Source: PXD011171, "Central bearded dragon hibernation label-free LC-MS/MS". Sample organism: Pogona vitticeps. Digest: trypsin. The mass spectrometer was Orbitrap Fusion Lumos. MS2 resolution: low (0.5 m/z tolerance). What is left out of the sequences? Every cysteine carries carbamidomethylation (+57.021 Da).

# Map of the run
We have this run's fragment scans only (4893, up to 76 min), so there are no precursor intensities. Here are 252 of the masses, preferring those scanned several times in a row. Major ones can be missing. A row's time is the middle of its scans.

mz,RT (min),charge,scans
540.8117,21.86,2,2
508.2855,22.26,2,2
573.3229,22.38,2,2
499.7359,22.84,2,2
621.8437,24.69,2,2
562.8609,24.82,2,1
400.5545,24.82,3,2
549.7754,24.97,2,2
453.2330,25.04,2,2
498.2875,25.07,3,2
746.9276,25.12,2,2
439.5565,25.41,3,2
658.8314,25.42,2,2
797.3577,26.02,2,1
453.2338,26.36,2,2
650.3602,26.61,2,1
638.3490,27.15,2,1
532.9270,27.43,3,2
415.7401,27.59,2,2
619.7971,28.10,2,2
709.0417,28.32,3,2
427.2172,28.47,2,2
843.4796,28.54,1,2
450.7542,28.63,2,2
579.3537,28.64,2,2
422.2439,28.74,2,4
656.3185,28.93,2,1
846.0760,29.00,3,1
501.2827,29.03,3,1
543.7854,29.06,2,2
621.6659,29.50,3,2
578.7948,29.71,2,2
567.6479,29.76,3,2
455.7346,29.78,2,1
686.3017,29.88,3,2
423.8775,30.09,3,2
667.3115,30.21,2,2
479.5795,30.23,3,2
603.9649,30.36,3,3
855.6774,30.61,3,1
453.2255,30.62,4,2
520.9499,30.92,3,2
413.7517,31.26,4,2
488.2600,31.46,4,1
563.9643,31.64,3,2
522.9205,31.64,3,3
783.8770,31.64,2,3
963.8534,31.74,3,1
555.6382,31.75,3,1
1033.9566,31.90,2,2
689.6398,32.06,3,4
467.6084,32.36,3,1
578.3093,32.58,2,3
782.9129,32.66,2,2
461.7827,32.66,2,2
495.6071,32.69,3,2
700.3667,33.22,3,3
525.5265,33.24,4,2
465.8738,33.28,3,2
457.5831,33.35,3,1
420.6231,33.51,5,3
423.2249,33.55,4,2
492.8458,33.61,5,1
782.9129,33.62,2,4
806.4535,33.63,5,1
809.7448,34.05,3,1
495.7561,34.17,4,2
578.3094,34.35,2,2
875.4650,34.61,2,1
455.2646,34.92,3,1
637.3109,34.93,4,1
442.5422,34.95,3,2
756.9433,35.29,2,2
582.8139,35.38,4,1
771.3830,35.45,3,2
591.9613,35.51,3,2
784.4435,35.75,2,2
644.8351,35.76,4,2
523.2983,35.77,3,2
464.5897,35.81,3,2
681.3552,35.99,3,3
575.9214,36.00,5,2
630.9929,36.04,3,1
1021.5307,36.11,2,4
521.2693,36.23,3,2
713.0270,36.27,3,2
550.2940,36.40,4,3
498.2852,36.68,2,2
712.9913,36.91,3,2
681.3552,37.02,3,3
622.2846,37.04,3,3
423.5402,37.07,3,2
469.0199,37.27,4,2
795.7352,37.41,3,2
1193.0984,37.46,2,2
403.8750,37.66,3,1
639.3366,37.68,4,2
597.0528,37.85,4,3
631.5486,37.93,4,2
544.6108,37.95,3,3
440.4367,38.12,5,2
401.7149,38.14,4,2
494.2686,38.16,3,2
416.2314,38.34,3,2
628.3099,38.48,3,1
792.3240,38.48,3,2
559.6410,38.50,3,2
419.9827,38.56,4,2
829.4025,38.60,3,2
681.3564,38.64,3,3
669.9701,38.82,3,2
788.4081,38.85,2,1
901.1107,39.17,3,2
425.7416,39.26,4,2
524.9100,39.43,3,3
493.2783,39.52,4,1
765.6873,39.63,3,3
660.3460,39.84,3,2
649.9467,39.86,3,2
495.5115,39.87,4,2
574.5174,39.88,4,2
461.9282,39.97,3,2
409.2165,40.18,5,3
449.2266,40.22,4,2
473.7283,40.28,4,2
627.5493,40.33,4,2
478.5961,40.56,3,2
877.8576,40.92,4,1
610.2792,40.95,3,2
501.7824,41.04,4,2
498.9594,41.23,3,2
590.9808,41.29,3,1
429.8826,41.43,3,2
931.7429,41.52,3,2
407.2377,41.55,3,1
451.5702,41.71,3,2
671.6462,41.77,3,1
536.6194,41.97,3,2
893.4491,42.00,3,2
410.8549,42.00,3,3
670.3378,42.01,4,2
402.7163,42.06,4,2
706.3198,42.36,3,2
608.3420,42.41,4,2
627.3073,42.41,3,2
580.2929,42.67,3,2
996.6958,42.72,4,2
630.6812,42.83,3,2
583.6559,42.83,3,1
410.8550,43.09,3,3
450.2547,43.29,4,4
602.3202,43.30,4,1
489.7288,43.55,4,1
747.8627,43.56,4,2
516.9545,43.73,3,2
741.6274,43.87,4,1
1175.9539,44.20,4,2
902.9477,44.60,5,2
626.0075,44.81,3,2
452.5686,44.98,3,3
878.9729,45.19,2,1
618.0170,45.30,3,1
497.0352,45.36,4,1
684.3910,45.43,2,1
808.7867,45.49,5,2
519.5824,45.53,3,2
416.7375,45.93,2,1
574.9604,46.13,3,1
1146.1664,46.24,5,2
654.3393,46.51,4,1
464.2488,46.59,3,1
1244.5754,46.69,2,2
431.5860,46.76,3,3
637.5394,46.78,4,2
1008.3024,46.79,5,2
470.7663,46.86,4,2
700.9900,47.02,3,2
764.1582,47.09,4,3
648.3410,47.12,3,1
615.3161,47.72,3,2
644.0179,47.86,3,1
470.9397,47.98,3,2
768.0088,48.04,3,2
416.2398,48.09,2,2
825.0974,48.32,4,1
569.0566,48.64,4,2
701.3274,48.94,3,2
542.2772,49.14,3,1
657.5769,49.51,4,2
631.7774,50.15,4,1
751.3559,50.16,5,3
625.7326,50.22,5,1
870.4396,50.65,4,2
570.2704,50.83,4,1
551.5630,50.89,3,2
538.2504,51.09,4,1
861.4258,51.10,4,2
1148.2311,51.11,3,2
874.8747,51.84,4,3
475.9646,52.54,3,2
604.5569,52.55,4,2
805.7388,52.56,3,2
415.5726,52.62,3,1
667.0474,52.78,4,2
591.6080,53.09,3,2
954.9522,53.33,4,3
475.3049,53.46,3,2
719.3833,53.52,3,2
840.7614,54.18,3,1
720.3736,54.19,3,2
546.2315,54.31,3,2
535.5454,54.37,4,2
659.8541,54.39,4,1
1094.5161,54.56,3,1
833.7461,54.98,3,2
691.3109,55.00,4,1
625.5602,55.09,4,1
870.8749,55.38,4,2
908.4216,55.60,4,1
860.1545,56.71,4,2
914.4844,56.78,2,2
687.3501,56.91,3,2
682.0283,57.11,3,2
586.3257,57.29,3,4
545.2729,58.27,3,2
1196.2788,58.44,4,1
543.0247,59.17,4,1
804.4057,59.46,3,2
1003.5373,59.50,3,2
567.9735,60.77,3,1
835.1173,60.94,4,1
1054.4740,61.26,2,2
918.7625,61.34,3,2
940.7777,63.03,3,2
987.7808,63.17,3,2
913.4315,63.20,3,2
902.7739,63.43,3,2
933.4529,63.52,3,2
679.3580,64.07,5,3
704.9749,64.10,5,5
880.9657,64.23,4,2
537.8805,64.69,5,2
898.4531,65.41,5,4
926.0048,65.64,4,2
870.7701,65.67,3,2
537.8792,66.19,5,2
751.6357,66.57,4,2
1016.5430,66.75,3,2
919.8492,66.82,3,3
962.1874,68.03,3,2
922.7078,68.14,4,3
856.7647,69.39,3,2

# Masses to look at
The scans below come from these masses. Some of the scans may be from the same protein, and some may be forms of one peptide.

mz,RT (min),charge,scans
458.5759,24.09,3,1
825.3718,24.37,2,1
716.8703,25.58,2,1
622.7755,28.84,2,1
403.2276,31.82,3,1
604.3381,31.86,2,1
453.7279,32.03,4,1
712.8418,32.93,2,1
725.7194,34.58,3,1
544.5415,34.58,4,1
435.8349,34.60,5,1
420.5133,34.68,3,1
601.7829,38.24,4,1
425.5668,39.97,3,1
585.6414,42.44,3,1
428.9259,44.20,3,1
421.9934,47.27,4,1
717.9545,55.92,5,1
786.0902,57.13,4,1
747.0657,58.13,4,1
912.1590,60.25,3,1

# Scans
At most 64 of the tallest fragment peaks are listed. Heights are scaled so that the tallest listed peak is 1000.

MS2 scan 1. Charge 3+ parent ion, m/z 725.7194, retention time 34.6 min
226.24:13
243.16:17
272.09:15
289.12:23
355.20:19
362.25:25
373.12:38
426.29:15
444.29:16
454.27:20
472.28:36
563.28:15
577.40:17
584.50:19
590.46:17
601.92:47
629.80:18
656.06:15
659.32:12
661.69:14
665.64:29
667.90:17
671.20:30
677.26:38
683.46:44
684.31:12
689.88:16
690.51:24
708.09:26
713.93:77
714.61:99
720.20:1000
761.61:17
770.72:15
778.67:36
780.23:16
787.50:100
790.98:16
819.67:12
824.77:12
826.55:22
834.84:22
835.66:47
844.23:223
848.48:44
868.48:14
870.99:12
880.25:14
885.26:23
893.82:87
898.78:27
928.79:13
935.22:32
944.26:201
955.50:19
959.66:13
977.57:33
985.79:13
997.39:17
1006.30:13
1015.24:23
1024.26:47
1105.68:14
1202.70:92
Interpreted peaks: 362.25 y3 | 690.51 y6 | 848.48 y8 | 977.57 y9 | 1105.68 y10 | 1202.70 y11 | 601.92 y11(2+) | 787.50 y14(2+) | 844.23 y15(2+) | 893.82 y16(2+) | 944.26 y17(2+) | 1024.26 y18(2+) | 289.12 b2 | 708.09 b12(2+) | 713.93 y13-H2O(2+) | 714.61 y13-NH3(2+) | 935.22 y17-H2O(2+) | 373.12 b3-NH3
Match: QCTVLENKPKESALSKSQK
Conf.: confident
Protein: Protein phosphatase 1 regulatory subunit 1B (PPP1R1B, A0A6J0U2M2)

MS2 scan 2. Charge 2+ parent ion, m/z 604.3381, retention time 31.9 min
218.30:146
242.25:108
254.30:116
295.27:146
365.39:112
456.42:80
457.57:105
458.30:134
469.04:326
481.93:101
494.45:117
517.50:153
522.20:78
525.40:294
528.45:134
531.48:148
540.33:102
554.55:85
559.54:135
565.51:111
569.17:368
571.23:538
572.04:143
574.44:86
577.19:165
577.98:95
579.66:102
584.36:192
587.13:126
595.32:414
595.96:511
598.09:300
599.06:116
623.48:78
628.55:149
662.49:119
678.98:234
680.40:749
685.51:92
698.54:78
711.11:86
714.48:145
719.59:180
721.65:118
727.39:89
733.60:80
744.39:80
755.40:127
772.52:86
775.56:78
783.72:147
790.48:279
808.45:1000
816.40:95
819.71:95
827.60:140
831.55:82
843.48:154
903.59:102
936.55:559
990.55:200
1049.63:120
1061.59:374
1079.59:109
Interpreted peaks: 218.30 y2 | 365.39 y3 | 623.48 y5 | 680.40 y6 | 808.45 y7 | 936.55 y8 | 469.04 y8(2+) | 1049.63 y9 | 525.40 y9(2+) | 569.17 y10(2+) | 528.45 b5 | 714.48 b7 | 843.48 b8 | 990.55 b9 | 1061.59 b10 | 790.48 y7-H2O | 595.32 precursor-H2O(2+)
Match: ASIKKGEEFAK
Conf.: confident
Protein: Malate dehydrogenase (MDH2, A0ABM5EMH6)

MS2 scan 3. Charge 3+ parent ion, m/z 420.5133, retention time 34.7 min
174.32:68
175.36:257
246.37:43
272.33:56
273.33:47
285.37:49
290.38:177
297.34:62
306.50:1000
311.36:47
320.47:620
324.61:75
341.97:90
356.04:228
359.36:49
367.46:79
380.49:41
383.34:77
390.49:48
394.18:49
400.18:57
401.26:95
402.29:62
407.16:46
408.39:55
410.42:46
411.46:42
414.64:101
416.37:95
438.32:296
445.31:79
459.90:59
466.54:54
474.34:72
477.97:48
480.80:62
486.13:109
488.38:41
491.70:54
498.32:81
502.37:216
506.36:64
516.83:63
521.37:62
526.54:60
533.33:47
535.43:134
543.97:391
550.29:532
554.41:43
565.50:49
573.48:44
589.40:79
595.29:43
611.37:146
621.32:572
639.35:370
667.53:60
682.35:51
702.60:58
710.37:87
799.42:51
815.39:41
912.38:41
Interpreted peaks: 175.36 y1 | 290.38 y2 | 550.29 y4 | 621.32 y5 | 815.39 y7 | 408.39 y7(2+) | 543.97 y9(2+) | 445.31 b3 | 502.37 b4 | 639.35 b5 | 320.47 b5(2+) | 710.37 b6 | 356.04 b6(2+) | 401.26 y3-H2O | 533.33 y4-NH3 | 611.37 a5 | 486.13 b8(2+) or y8(2+) | 414.64 precursor-H2O(3+)
Match: [Acetyl]-MDRGHAMEDR
Conf.: confident
Protein: Synaptic vesicle glycoprotein 2C isoform X1 (SV2C, A0A6J0UHU4)

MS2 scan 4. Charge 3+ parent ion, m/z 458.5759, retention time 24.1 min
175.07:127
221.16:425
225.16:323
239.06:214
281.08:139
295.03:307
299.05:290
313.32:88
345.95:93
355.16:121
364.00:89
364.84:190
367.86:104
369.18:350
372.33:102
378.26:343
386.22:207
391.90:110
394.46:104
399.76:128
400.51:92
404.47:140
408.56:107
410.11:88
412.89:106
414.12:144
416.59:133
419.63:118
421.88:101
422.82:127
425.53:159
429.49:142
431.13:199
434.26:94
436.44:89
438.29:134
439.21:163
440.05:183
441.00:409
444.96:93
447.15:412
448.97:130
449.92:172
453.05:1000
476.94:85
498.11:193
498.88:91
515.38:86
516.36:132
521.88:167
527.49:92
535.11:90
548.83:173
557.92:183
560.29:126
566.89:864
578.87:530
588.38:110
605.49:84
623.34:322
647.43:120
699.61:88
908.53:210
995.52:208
Interpreted peaks: 175.07 y1 | 431.13 y3 | 560.29 y4 | 647.43 y5 | 367.86 y6(2+) | 908.53 y8 | 995.52 y9 | 566.89 y10(2+) | 378.26 y10(3+) | 623.34 y11(2+) | 527.49 b10-H2O(2+) | 453.05 precursor-H2O(3+)
Match: KLHSSSSSEKQR
Conf.: confident
Protein: Voltage-dependent N-type calcium channel subunit alpha (CACNA1B, A0ABM5F6U6)

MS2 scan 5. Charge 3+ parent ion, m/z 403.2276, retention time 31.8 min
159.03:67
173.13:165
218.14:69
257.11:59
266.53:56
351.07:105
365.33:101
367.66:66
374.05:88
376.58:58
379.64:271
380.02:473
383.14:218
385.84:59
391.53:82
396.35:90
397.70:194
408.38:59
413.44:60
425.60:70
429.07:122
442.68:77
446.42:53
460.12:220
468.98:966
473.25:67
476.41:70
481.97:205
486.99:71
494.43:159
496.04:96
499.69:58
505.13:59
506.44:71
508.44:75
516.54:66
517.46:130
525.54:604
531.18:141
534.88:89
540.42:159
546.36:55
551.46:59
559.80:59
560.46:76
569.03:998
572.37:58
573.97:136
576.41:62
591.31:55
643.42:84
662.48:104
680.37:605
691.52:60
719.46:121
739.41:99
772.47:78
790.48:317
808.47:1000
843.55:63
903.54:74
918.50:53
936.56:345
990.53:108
The same neutral mass as scan 2, in a different charge state and at about the same time. Recurring here: scan 2's y2, y3, y6, y7, y8, y8(2+), y9(2+) and y10(2+).
Interpreted peaks: 218.14 y2 | 365.33 y3 | 494.43 y4 | 680.37 y6 | 808.47 y7 | 936.56 y8 | 468.98 y8(2+) | 525.54 y9(2+) | 569.03 y10(2+) | 380.02 y10(3+) | 159.03 b2 | 843.55 b8 | 990.53 b9 | 496.04 b9(2+) | 531.18 b10(2+) | 918.50 y8-H2O
Match: ASIKKGEEFAK
Conf.: confident
Protein: Malate dehydrogenase (MDH2, A0ABM5EMH6)

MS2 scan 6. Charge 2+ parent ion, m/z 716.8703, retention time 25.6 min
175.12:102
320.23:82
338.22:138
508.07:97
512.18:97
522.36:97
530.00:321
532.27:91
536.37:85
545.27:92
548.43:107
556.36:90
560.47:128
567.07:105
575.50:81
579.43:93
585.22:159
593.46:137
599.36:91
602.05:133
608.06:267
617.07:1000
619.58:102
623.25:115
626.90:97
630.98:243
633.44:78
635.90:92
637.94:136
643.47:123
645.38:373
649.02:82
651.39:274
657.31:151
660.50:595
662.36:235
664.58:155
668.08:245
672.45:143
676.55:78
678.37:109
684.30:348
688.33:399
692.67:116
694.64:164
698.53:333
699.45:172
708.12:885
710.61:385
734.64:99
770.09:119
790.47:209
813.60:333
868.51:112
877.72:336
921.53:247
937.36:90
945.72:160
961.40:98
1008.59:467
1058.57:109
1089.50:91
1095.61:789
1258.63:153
Interpreted peaks: 175.12 y1 | 662.36 y6 | 790.47 y7 | 921.53 y8 | 1008.59 y9 | 1095.61 y10 | 548.43 y10(2+) | 617.07 y11(2+) | 660.50 y12(2+) | 338.22 b3 | 512.18 b5 | 1258.63 b12 | 645.38 y6-NH3 | 320.23 b3-H2O | 708.12 precursor-H2O(2+)
Match: ISHSSMQGSSKKR
Conf.: confident
Protein: Lamin isoform X1 (LMNA, A0ABM5F3T8)

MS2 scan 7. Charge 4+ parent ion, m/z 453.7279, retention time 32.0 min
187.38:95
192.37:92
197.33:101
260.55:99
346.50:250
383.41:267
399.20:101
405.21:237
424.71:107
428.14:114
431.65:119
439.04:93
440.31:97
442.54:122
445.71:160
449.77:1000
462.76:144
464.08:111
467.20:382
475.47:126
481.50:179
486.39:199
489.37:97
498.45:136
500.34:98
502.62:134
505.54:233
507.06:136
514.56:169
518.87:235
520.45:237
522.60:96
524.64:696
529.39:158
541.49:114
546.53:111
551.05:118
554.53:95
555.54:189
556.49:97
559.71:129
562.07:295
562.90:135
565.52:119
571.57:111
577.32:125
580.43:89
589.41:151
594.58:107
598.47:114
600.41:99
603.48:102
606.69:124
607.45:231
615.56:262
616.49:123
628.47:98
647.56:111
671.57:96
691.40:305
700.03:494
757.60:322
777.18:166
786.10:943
Interpreted peaks: 383.41 y3 | 520.45 y4 | 607.45 y5 | 671.57 y11(2+) | 700.03 y12(2+) | 467.20 y12(3+) | 757.60 y13(2+) | 786.10 y14(2+) | 524.64 y14(3+) | 600.41 b6 | 603.48 b11(2+)
Match: KLGDGESRTNFSHHAR
Conf.: confident
Protein: Lamin isoform X1 (LMNA, A0ABM5F3T8)

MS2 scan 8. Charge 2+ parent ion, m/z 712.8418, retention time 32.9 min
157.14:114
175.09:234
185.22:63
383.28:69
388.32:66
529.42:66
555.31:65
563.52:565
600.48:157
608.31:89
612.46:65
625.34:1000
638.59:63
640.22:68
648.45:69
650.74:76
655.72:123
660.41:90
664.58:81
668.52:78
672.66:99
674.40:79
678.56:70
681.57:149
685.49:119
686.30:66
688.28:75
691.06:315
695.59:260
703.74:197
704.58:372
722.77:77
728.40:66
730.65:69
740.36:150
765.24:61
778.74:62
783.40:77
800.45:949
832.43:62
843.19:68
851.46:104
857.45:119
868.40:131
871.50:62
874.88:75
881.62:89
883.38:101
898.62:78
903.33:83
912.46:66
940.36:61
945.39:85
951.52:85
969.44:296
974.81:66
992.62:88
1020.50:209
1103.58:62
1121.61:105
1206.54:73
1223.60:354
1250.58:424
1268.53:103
Interpreted peaks: 175.09 y1 | 625.34 y5 | 740.36 y6 | 868.40 y7 | 969.44 y8 | 563.52 y9(2+) | 185.22 b2 | 685.49 b6 | 800.45 b7 | 857.45 b8 | 1020.50 b9 | 1121.61 b10 | 1250.58 b11 | 388.32 y3-NH3 | 608.31 y5-NH3 | 851.46 y7-NH3 | 951.52 y8-H2O | 1223.60 y10-NH3 | 783.40 b7-NH3 | 1103.58 b10-H2O | 529.42 a5 | 157.14 a2 or y1-H2O | 703.74 precursor-H2O(2+) | 686.30 b6+i
Match: AIDRTQDGYTER
Conf.: confident
Protein: Synaptic vesicle glycoprotein 2C isoform X1 (SV2C, A0A6J0UHU4)

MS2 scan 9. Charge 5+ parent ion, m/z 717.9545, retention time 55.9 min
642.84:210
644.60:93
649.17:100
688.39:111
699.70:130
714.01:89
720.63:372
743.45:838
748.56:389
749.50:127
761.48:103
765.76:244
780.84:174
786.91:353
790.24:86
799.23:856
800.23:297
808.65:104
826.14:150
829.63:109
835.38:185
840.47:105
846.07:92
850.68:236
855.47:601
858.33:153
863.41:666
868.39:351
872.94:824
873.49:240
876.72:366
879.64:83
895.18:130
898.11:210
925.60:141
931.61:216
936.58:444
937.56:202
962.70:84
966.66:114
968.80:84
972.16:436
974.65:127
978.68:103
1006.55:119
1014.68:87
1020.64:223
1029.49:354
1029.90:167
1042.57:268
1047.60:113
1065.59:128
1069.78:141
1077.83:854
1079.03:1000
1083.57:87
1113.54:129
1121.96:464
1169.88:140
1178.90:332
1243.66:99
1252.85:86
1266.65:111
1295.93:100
Interpreted peaks: 936.58 y15(2+) | 972.16 y16(2+) | 1029.49 y17(2+) | 1077.83 y18(2+) | 1121.96 y19(2+) | 1178.90 y20(2+) | 1295.93 y22(2+) | 1083.57 b10 | 1266.65 y10-NH3 | 799.23 y6-H2O or y13(2+)
Match: VADLEHETTSFNSPDAFKISIPVRNNYMYAR
Conf.: fairly confident
Protein: Neuronal pentraxin receptor (NPTXR, A0A6J0T3U3)

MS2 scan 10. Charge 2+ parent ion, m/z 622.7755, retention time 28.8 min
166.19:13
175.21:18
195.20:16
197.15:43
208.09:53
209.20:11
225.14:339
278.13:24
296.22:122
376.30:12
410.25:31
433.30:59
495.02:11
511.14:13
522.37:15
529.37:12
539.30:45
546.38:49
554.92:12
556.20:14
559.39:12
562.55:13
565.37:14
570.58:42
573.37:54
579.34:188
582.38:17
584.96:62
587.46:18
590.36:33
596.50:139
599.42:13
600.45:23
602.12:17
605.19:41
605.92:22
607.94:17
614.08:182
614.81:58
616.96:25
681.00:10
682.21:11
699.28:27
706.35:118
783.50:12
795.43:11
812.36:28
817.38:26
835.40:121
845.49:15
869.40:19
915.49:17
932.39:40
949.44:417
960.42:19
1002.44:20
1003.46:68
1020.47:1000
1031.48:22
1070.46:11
Interpreted peaks: 433.30 y4 | 546.38 y5 | 706.35 y6 | 835.40 y7 | 949.44 y8 | 1020.47 y9 | 579.34 y10(2+) | 225.14 b2 | 296.22 b3 | 410.25 b4 | 539.30 b5 | 699.28 b6 | 812.36 b7 | 869.40 b8 | 817.38 y7-H2O | 932.39 y8-NH3 | 1002.44 y9-H2O | 1003.46 y9-NH3 | 208.09 b2-NH3 | 278.13 b3-H2O | 197.15 a2 | 614.08 precursor-H2O(2+)
Match: SHANECLGSNR
Conf.: confident
Protein: Peptidyl-glycine alpha-amidating monooxygenase isoform X1 (PAM, A0A6J0TNG8)

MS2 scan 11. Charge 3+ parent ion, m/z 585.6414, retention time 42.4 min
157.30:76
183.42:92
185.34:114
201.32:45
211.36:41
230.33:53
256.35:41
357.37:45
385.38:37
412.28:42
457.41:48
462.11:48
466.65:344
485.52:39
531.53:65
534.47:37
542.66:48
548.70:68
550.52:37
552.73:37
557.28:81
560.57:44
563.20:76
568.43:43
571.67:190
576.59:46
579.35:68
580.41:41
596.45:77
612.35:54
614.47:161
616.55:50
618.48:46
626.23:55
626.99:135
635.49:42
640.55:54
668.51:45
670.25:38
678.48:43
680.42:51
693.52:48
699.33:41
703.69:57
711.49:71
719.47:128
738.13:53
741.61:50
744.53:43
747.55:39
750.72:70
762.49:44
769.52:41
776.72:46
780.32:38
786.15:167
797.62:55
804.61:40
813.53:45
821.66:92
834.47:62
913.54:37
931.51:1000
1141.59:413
Interpreted peaks: 531.53 y4 | 618.48 y5 | 719.47 y6 | 834.47 y7 | 931.51 y8 | 466.65 y8(2+) | 1141.59 y10 | 571.67 y10(2+) | 635.49 y11(2+) | 750.72 y13(2+) | 786.15 y14(2+) | 821.66 y15(2+) | 185.34 b2 | 256.35 b3 | 385.38 b4 | 614.47 b6 | 711.49 b7 | 596.45 b6-H2O | 693.52 b7-H2O
Match: LAAETQPIPDTSPMKR
Conf.: confident
Protein: Voltage-dependent N-type calcium channel subunit alpha (CACNA1B, A0ABM5F6U6)

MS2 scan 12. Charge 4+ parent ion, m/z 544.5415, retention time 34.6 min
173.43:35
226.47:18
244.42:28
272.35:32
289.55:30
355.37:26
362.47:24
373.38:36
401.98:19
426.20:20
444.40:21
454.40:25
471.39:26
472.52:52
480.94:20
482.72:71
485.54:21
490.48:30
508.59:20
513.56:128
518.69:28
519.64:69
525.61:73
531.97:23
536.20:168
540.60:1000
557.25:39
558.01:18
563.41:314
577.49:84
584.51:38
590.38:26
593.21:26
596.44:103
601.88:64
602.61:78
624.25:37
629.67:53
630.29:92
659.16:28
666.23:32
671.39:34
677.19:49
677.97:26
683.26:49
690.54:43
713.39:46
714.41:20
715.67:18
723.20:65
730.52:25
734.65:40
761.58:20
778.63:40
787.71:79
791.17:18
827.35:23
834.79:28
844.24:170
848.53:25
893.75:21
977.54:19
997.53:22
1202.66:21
The same neutral mass as scan 1, in a different charge state and at about the same time. The peaks in common include that scan's y6, y8, y9, y11, y11(2+), y14(2+), y15(2+) and y16(2+).
Interpreted peaks: 490.48 y4 | 577.49 y5 | 690.54 y6 | 761.58 y7 | 848.53 y8 | 977.54 y9 | 1202.66 y11 | 601.88 y11(2+) | 666.23 y12(2+) | 723.20 y13(2+) | 787.71 y14(2+) | 844.24 y15(2+) | 563.41 y15(3+) | 893.75 y16(2+) | 596.44 y16(3+) | 536.20 b9(2+) | 471.39 b4-H2O
Match: QCTVLENKPKESALSKSQK
Conf.: confident
Protein: Protein phosphatase 1 regulatory subunit 1B (PPP1R1B, A0A6J0U2M2)

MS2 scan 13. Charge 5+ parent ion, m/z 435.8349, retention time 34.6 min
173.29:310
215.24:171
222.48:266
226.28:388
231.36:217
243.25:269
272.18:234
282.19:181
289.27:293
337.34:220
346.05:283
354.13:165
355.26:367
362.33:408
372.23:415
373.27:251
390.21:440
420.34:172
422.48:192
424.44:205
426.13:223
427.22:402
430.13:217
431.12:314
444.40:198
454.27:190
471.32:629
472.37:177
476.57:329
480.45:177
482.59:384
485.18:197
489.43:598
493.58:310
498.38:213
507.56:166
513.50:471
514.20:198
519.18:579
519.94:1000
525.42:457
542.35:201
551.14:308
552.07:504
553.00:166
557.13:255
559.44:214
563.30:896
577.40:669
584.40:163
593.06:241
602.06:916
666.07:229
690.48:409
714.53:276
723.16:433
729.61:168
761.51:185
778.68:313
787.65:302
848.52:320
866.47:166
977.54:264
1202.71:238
The same neutral mass as scan 12, in a different charge state and at about the same time. Shared peaks include scan 12's y7, y8, y9, y11, y11(2+), y12(2+), y13(2+) and y14(2+).
Interpreted peaks: 362.33 y3 | 577.40 y5 | 690.48 y6 | 346.05 y6(2+) | 761.51 y7 | 848.52 y8 | 977.54 y9 | 489.43 y9(2+) | 1202.71 y11 | 602.06 y11(2+) | 666.07 y12(2+) | 444.40 y12(3+) | 723.16 y13(2+) | 482.59 y13(3+) | 787.65 y14(2+) | 525.42 y14(3+) | 390.21 b3 | 559.44 y5-H2O | 480.45 y9-H2O(2+) | 593.06 y11-H2O(2+) | 272.18 b2-NH3 | 372.23 b3-H2O | 584.40 b5-H2O | 289.27 y5(2+) or b2
Match: QCTVLENKPKESALSKSQK
Conf.: confident
Protein: Protein phosphatase 1 regulatory subunit 1B (PPP1R1B, A0A6J0U2M2)

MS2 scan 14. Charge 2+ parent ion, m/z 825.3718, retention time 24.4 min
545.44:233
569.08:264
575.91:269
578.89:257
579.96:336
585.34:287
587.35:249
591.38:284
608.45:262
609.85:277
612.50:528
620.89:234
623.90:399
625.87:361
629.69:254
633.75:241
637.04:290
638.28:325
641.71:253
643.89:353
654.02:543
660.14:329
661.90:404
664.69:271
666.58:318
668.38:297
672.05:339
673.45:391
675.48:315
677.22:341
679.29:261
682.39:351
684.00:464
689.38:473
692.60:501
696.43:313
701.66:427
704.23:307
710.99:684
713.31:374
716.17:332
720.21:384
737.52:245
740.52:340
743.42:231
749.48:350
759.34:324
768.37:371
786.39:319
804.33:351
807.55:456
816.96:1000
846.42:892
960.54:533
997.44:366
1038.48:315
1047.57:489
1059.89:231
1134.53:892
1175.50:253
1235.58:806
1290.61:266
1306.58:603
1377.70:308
Interpreted peaks: 749.48 y6 | 846.42 y7 | 960.54 y8 | 1047.57 y9 | 1134.53 y10 | 1235.58 y11 | 1306.58 y12 | 654.02 y12(2+) | 1377.70 y13 | 689.38 y13(2+) | 768.37 y15(2+) | 804.33 b10 | 1038.48 b12 | 1175.50 b13 | 1290.61 b14 | 585.34 b8-H2O | 786.39 b10-H2O
Match: GGSAAATSSNPHHDNAR
Conf.: confident
Protein: Mitochondrial fission factor (MFF, A0A6J0TIN8)

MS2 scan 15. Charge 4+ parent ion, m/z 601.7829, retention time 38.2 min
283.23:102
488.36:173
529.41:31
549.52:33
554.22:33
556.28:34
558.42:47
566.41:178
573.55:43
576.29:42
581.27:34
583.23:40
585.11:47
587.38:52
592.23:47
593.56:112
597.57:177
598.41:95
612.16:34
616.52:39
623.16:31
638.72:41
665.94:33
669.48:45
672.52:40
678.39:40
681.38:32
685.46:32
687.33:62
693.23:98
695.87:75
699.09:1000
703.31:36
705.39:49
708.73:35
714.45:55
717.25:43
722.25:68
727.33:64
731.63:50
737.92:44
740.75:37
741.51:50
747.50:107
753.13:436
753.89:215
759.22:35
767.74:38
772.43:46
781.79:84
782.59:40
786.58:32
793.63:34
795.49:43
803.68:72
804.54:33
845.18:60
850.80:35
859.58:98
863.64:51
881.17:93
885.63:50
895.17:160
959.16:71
Interpreted peaks: 488.36 y4 | 687.33 y6 | 699.09 y18(3+) | 753.13 y19(3+) | 859.58 b14(2+) | 895.17 b15(2+) | 283.23 a2 | 597.57 precursor-H2O(4+)
Match: FYSCDRFGSREPSQAKPSER
Conf.: confident
Protein: Voltage-dependent N-type calcium channel subunit alpha (CACNA1B, A0ABM5F6U6)

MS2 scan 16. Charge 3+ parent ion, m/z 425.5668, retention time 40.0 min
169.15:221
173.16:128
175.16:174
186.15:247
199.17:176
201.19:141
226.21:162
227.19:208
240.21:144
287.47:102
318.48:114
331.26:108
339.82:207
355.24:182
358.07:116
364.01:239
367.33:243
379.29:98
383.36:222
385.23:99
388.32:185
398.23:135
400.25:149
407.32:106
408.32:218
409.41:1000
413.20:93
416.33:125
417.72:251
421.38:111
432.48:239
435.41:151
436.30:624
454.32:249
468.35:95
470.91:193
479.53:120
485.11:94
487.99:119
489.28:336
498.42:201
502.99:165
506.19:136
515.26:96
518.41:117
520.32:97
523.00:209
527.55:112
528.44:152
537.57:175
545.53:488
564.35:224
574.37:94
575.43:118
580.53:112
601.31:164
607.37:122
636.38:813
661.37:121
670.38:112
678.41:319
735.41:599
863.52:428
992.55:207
Interpreted peaks: 175.16 y1 | 388.32 y3 | 489.28 y4 | 636.38 y5 | 735.41 y6 | 863.52 y7 | 432.48 y7(2+) | 992.55 y8 | 545.53 y9(2+) | 186.15 b2 | 435.41 b8-H2O(2+)
Match: GQPEKVFTVNR
Conf.: confident
Protein: Synaptic vesicle glycoprotein 2C isoform X1 (SV2C, A0A6J0UHU4)

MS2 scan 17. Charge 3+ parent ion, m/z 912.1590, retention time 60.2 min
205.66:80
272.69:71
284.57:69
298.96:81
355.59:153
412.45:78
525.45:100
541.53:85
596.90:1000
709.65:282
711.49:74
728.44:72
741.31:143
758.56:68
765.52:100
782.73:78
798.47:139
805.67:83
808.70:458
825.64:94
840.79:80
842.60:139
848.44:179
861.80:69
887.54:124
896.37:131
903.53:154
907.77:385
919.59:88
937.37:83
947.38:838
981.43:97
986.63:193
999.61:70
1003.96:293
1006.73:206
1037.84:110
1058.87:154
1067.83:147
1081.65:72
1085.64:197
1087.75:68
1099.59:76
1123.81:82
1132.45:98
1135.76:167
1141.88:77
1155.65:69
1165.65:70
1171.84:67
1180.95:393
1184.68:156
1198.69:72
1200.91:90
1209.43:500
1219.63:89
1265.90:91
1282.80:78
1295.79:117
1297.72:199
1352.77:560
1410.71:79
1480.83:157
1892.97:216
Interpreted peaks: 298.96 y6(2+) | 709.65 y7 | 355.59 y7(2+) | 808.70 y8 | 907.77 y9 | 1006.73 y10 | 1135.76 y11 | 1295.79 y12 | 1352.77 y13 | 1480.83 y14 | 741.31 y14(2+) | 1892.97 y18 | 947.38 y18(2+) | 1003.96 y19(2+) | 1067.83 y20(2+) | 1132.45 y21(2+) | 1180.95 y22(2+) | 1209.43 y23(2+) | 1265.90 y24(2+) | 842.60 b8 | 1141.88 b11 | 1058.87 y20-H2O(2+) | 1171.84 y22-H2O(2+) | 825.64 b8-NH3
Match: GFLGPEQLPDSLKGCEVVVIPAGVPR
Conf.: confident
Protein: Malate dehydrogenase (MDH2, A0ABM5EMH6)

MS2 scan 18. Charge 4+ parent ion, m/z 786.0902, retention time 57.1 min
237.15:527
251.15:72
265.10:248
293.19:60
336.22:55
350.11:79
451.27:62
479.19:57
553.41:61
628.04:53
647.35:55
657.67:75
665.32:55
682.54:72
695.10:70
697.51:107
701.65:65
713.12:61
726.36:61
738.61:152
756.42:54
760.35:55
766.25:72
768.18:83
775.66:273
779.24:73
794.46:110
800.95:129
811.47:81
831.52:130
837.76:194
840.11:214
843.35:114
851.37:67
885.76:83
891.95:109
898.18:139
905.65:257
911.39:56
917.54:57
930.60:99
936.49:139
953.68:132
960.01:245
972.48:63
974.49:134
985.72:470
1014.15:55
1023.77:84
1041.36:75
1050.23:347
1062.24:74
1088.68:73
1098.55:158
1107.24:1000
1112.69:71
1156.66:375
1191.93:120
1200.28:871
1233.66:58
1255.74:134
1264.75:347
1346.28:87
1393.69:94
Interpreted peaks: 682.54 y5 | 811.47 y6 | 974.49 y7 | 1233.66 y9 | 1393.69 y10 | 697.51 y10(2+) | 775.66 y12(2+) | 840.11 y13(2+) | 905.65 y14(2+) | 985.72 y15(2+) | 1050.23 y16(2+) | 1107.24 y17(2+) | 738.61 y17(3+) | 1156.66 y18(2+) | 1200.28 y19(2+) | 1264.75 y20(2+) | 1346.28 y21(2+) | 936.49 y22(3+) | 960.01 y23(3+) | 265.10 b2 | 336.22 b3 | 451.27 b4 | 665.32 y5-NH3 | 1255.74 y20-H2O(2+) | 911.39 b8-H2O | 237.15 a2 | 794.46 y6-NH3 or y19-H2O(3+)
Match: TYADYESVNECMEGVCKMYEEHLKR
Conf.: confident
Protein: Enhancer of rudimentary homolog (ERH, A0A6J0T6I7)

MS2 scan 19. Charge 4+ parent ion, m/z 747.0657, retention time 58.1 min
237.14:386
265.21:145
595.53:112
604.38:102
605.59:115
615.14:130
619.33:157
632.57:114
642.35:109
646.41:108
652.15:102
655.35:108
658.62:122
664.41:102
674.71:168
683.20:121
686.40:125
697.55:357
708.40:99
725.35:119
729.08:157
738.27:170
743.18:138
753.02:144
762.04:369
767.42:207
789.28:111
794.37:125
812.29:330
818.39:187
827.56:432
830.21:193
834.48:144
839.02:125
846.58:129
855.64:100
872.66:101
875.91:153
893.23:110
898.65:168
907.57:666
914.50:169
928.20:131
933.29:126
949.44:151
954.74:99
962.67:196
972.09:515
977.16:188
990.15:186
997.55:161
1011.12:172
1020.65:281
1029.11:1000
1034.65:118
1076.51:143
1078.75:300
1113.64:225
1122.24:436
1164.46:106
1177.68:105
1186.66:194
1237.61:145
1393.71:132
Relative to scan 18, the neutral mass is about 156.10 Da lighter. Recurring here: that scan's b2. Shifted by that mass, divided by the ion's charge: scan 18's y6 to 655.35 (y5 here), y7 to 818.39 (y6 here), y10 to 1237.61 (y9 here), y10(2+) to 619.33 (y9(2+) here), y12(2+) to 697.55 (y11(2+) here).
Interpreted peaks: 655.35 y5 | 818.39 y6 | 949.44 y7 | 1237.61 y9 | 619.33 y9(2+) | 1393.71 y11 | 697.55 y11(2+) | 762.04 y12(2+) | 827.56 y13(2+) | 907.57 y14(2+) | 605.59 y14(3+) | 972.09 y15(2+) | 1029.11 y16(2+) | 686.40 y16(3+) | 1078.75 y17(2+) | 1122.24 y18(2+) | 1186.66 y19(2+) | 265.21 b2 | 743.18 b6 | 830.21 b7 | 954.74 b16(2+) | 725.35 b6-H2O | 812.29 b7-H2O | 237.14 a2
Match: TYADYESVNECMEGVCKMYEEHLK
Conf.: confident
Protein: Enhancer of rudimentary homolog (ERH, A0A6J0T6I7)

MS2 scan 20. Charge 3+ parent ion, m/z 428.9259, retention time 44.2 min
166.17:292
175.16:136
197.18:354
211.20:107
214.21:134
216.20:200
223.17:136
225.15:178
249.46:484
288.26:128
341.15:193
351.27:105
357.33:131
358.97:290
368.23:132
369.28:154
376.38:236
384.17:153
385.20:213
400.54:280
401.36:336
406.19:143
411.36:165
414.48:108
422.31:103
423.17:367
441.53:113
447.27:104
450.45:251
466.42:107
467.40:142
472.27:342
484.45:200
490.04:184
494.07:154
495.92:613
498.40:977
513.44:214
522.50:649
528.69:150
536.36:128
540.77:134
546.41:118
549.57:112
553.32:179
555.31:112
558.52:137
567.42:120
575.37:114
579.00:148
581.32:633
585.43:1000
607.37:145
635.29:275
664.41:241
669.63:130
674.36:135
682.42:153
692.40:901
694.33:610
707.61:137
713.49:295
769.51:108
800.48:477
Interpreted peaks: 175.16 y1 | 288.26 y2 | 401.36 y3 | 498.40 y4 | 585.43 y5 | 713.49 y6 | 357.33 y6(2+) | 800.48 y7 | 450.45 y8(2+) | 494.07 y9(2+) | 522.50 y10(2+) | 579.00 y11(2+) | 567.42 y5-H2O | 225.15 b2-NH3 | 368.23 b4-H2O | 682.42 b7-H2O | 769.51 b8-H2O | 214.21 a2 | 423.17 precursor-H2O(3+)
Match: QLGSVSKSPLLR
Conf.: confident
Protein: Protein phosphatase 1 regulatory subunit 1B (PPP1R1B, A0A6J0U2M2)

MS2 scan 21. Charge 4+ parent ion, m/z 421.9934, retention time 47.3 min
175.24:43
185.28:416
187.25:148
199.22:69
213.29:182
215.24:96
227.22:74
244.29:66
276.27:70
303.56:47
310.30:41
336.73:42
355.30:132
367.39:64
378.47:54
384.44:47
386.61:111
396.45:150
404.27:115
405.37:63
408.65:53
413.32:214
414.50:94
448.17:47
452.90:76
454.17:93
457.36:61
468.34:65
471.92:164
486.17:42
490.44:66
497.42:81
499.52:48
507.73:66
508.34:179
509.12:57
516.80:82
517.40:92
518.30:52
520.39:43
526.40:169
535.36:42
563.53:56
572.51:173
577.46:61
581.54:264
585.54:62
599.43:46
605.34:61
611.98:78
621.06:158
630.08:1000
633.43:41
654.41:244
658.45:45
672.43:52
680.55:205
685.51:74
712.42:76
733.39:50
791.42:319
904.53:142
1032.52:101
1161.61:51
Interpreted peaks: 175.24 y1 | 276.27 y2 | 413.32 y3 | 526.40 y4 | 654.41 y5 | 791.42 y6 | 396.45 y6(2+) | 904.53 y7 | 452.90 y7(2+) | 1032.52 y8 | 1161.61 y9 | 581.54 y9(2+) | 630.08 y10(2+) | 680.55 y11(2+) | 454.17 y11(3+) | 213.29 b2 | 572.51 y9-H2O(2+) | 621.06 y10-H2O(2+) | 185.28 a2
Match: LVLTPEQLHQLHTR
Conf.: confident
Protein: Dynactin subunit 1 (DCTN1, A0ABM5GKY1)

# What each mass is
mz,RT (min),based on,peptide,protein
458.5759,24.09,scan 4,KLHSSSSSEKQR,CACNA1B
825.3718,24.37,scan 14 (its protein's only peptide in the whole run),GGSAAATSSNPHHDNAR,MFF (rests on one peptide)
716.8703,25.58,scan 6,ISHSSMQGSSKKR,LMNA
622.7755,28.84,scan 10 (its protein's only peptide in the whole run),SHANECLGSNR,PAM (rests on one peptide)
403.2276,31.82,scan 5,ASIKKGEEFAK,MDH2
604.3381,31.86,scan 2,ASIKKGEEFAK,MDH2
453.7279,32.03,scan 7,KLGDGESRTNFSHHAR,LMNA
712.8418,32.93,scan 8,AIDRTQDGYTER,SV2C
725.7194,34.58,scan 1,QCTVLENKPKESALSKSQK,PPP1R1B
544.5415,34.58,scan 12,QCTVLENKPKESALSKSQK,PPP1R1B
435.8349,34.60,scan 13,QCTVLENKPKESALSKSQK,PPP1R1B
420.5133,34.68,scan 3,[Acetyl]-MDRGHAMEDR,SV2C
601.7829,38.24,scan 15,FYSCDRFGSREPSQAKPSER,CACNA1B
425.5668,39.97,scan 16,GQPEKVFTVNR,SV2C
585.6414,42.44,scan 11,LAAETQPIPDTSPMKR,CACNA1B
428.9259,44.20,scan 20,QLGSVSKSPLLR,PPP1R1B
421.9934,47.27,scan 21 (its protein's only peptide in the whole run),LVLTPEQLHQLHTR,DCTN1 (rests on one peptide)
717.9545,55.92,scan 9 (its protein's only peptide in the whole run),VADLEHETTSFNSPDAFKISIPVRNNYMYAR,NPTXR (rests on one peptide)
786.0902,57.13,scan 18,TYADYESVNECMEGVCKMYEEHLKR,ERH
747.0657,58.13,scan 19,TYADYESVNECMEGVCKMYEEHLK,ERH
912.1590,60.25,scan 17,GFLGPEQLPDSLKGCEVVVIPAGVPR,MDH2

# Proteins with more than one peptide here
- Scans 1, 12, 13 and 20: 2 peptides of Protein phosphatase 1 regulatory subunit 1B (PPP1R1B, A0A6J0U2M2). These scans cover residues 140-170 of its 256 residues.
- Scans 2, 5 and 17: 2 peptides of Malate dehydrogenase (MDH2, A0ABM5EMH6). These scans cover residues 79-104 and 325-335 of its 338 residues.
- Scans 3, 8 and 16: 3 peptides of Synaptic vesicle glycoprotein 2C isoform X1 (SV2C, A0A6J0UHU4). These scans cover residues 1-10, 35-46 and 372-382 of its 727 residues.
- Scans 4, 11 and 15: 3 peptides of Voltage-dependent N-type calcium channel subunit alpha (CACNA1B, A0ABM5F6U6). These scans cover residues 1955-1970 and 2047-2078 of its 2275 residues.
- Scans 6 and 7: 2 peptides of Lamin isoform X1 (LMNA, A0ABM5F3T8). These scans cover residues 483-511 of its 740 residues.
- Scans 18 and 19: 2 peptides of Enhancer of rudimentary homolog (ERH, A0A6J0T6I7). These scans cover residues 18-42 of its 104 residues.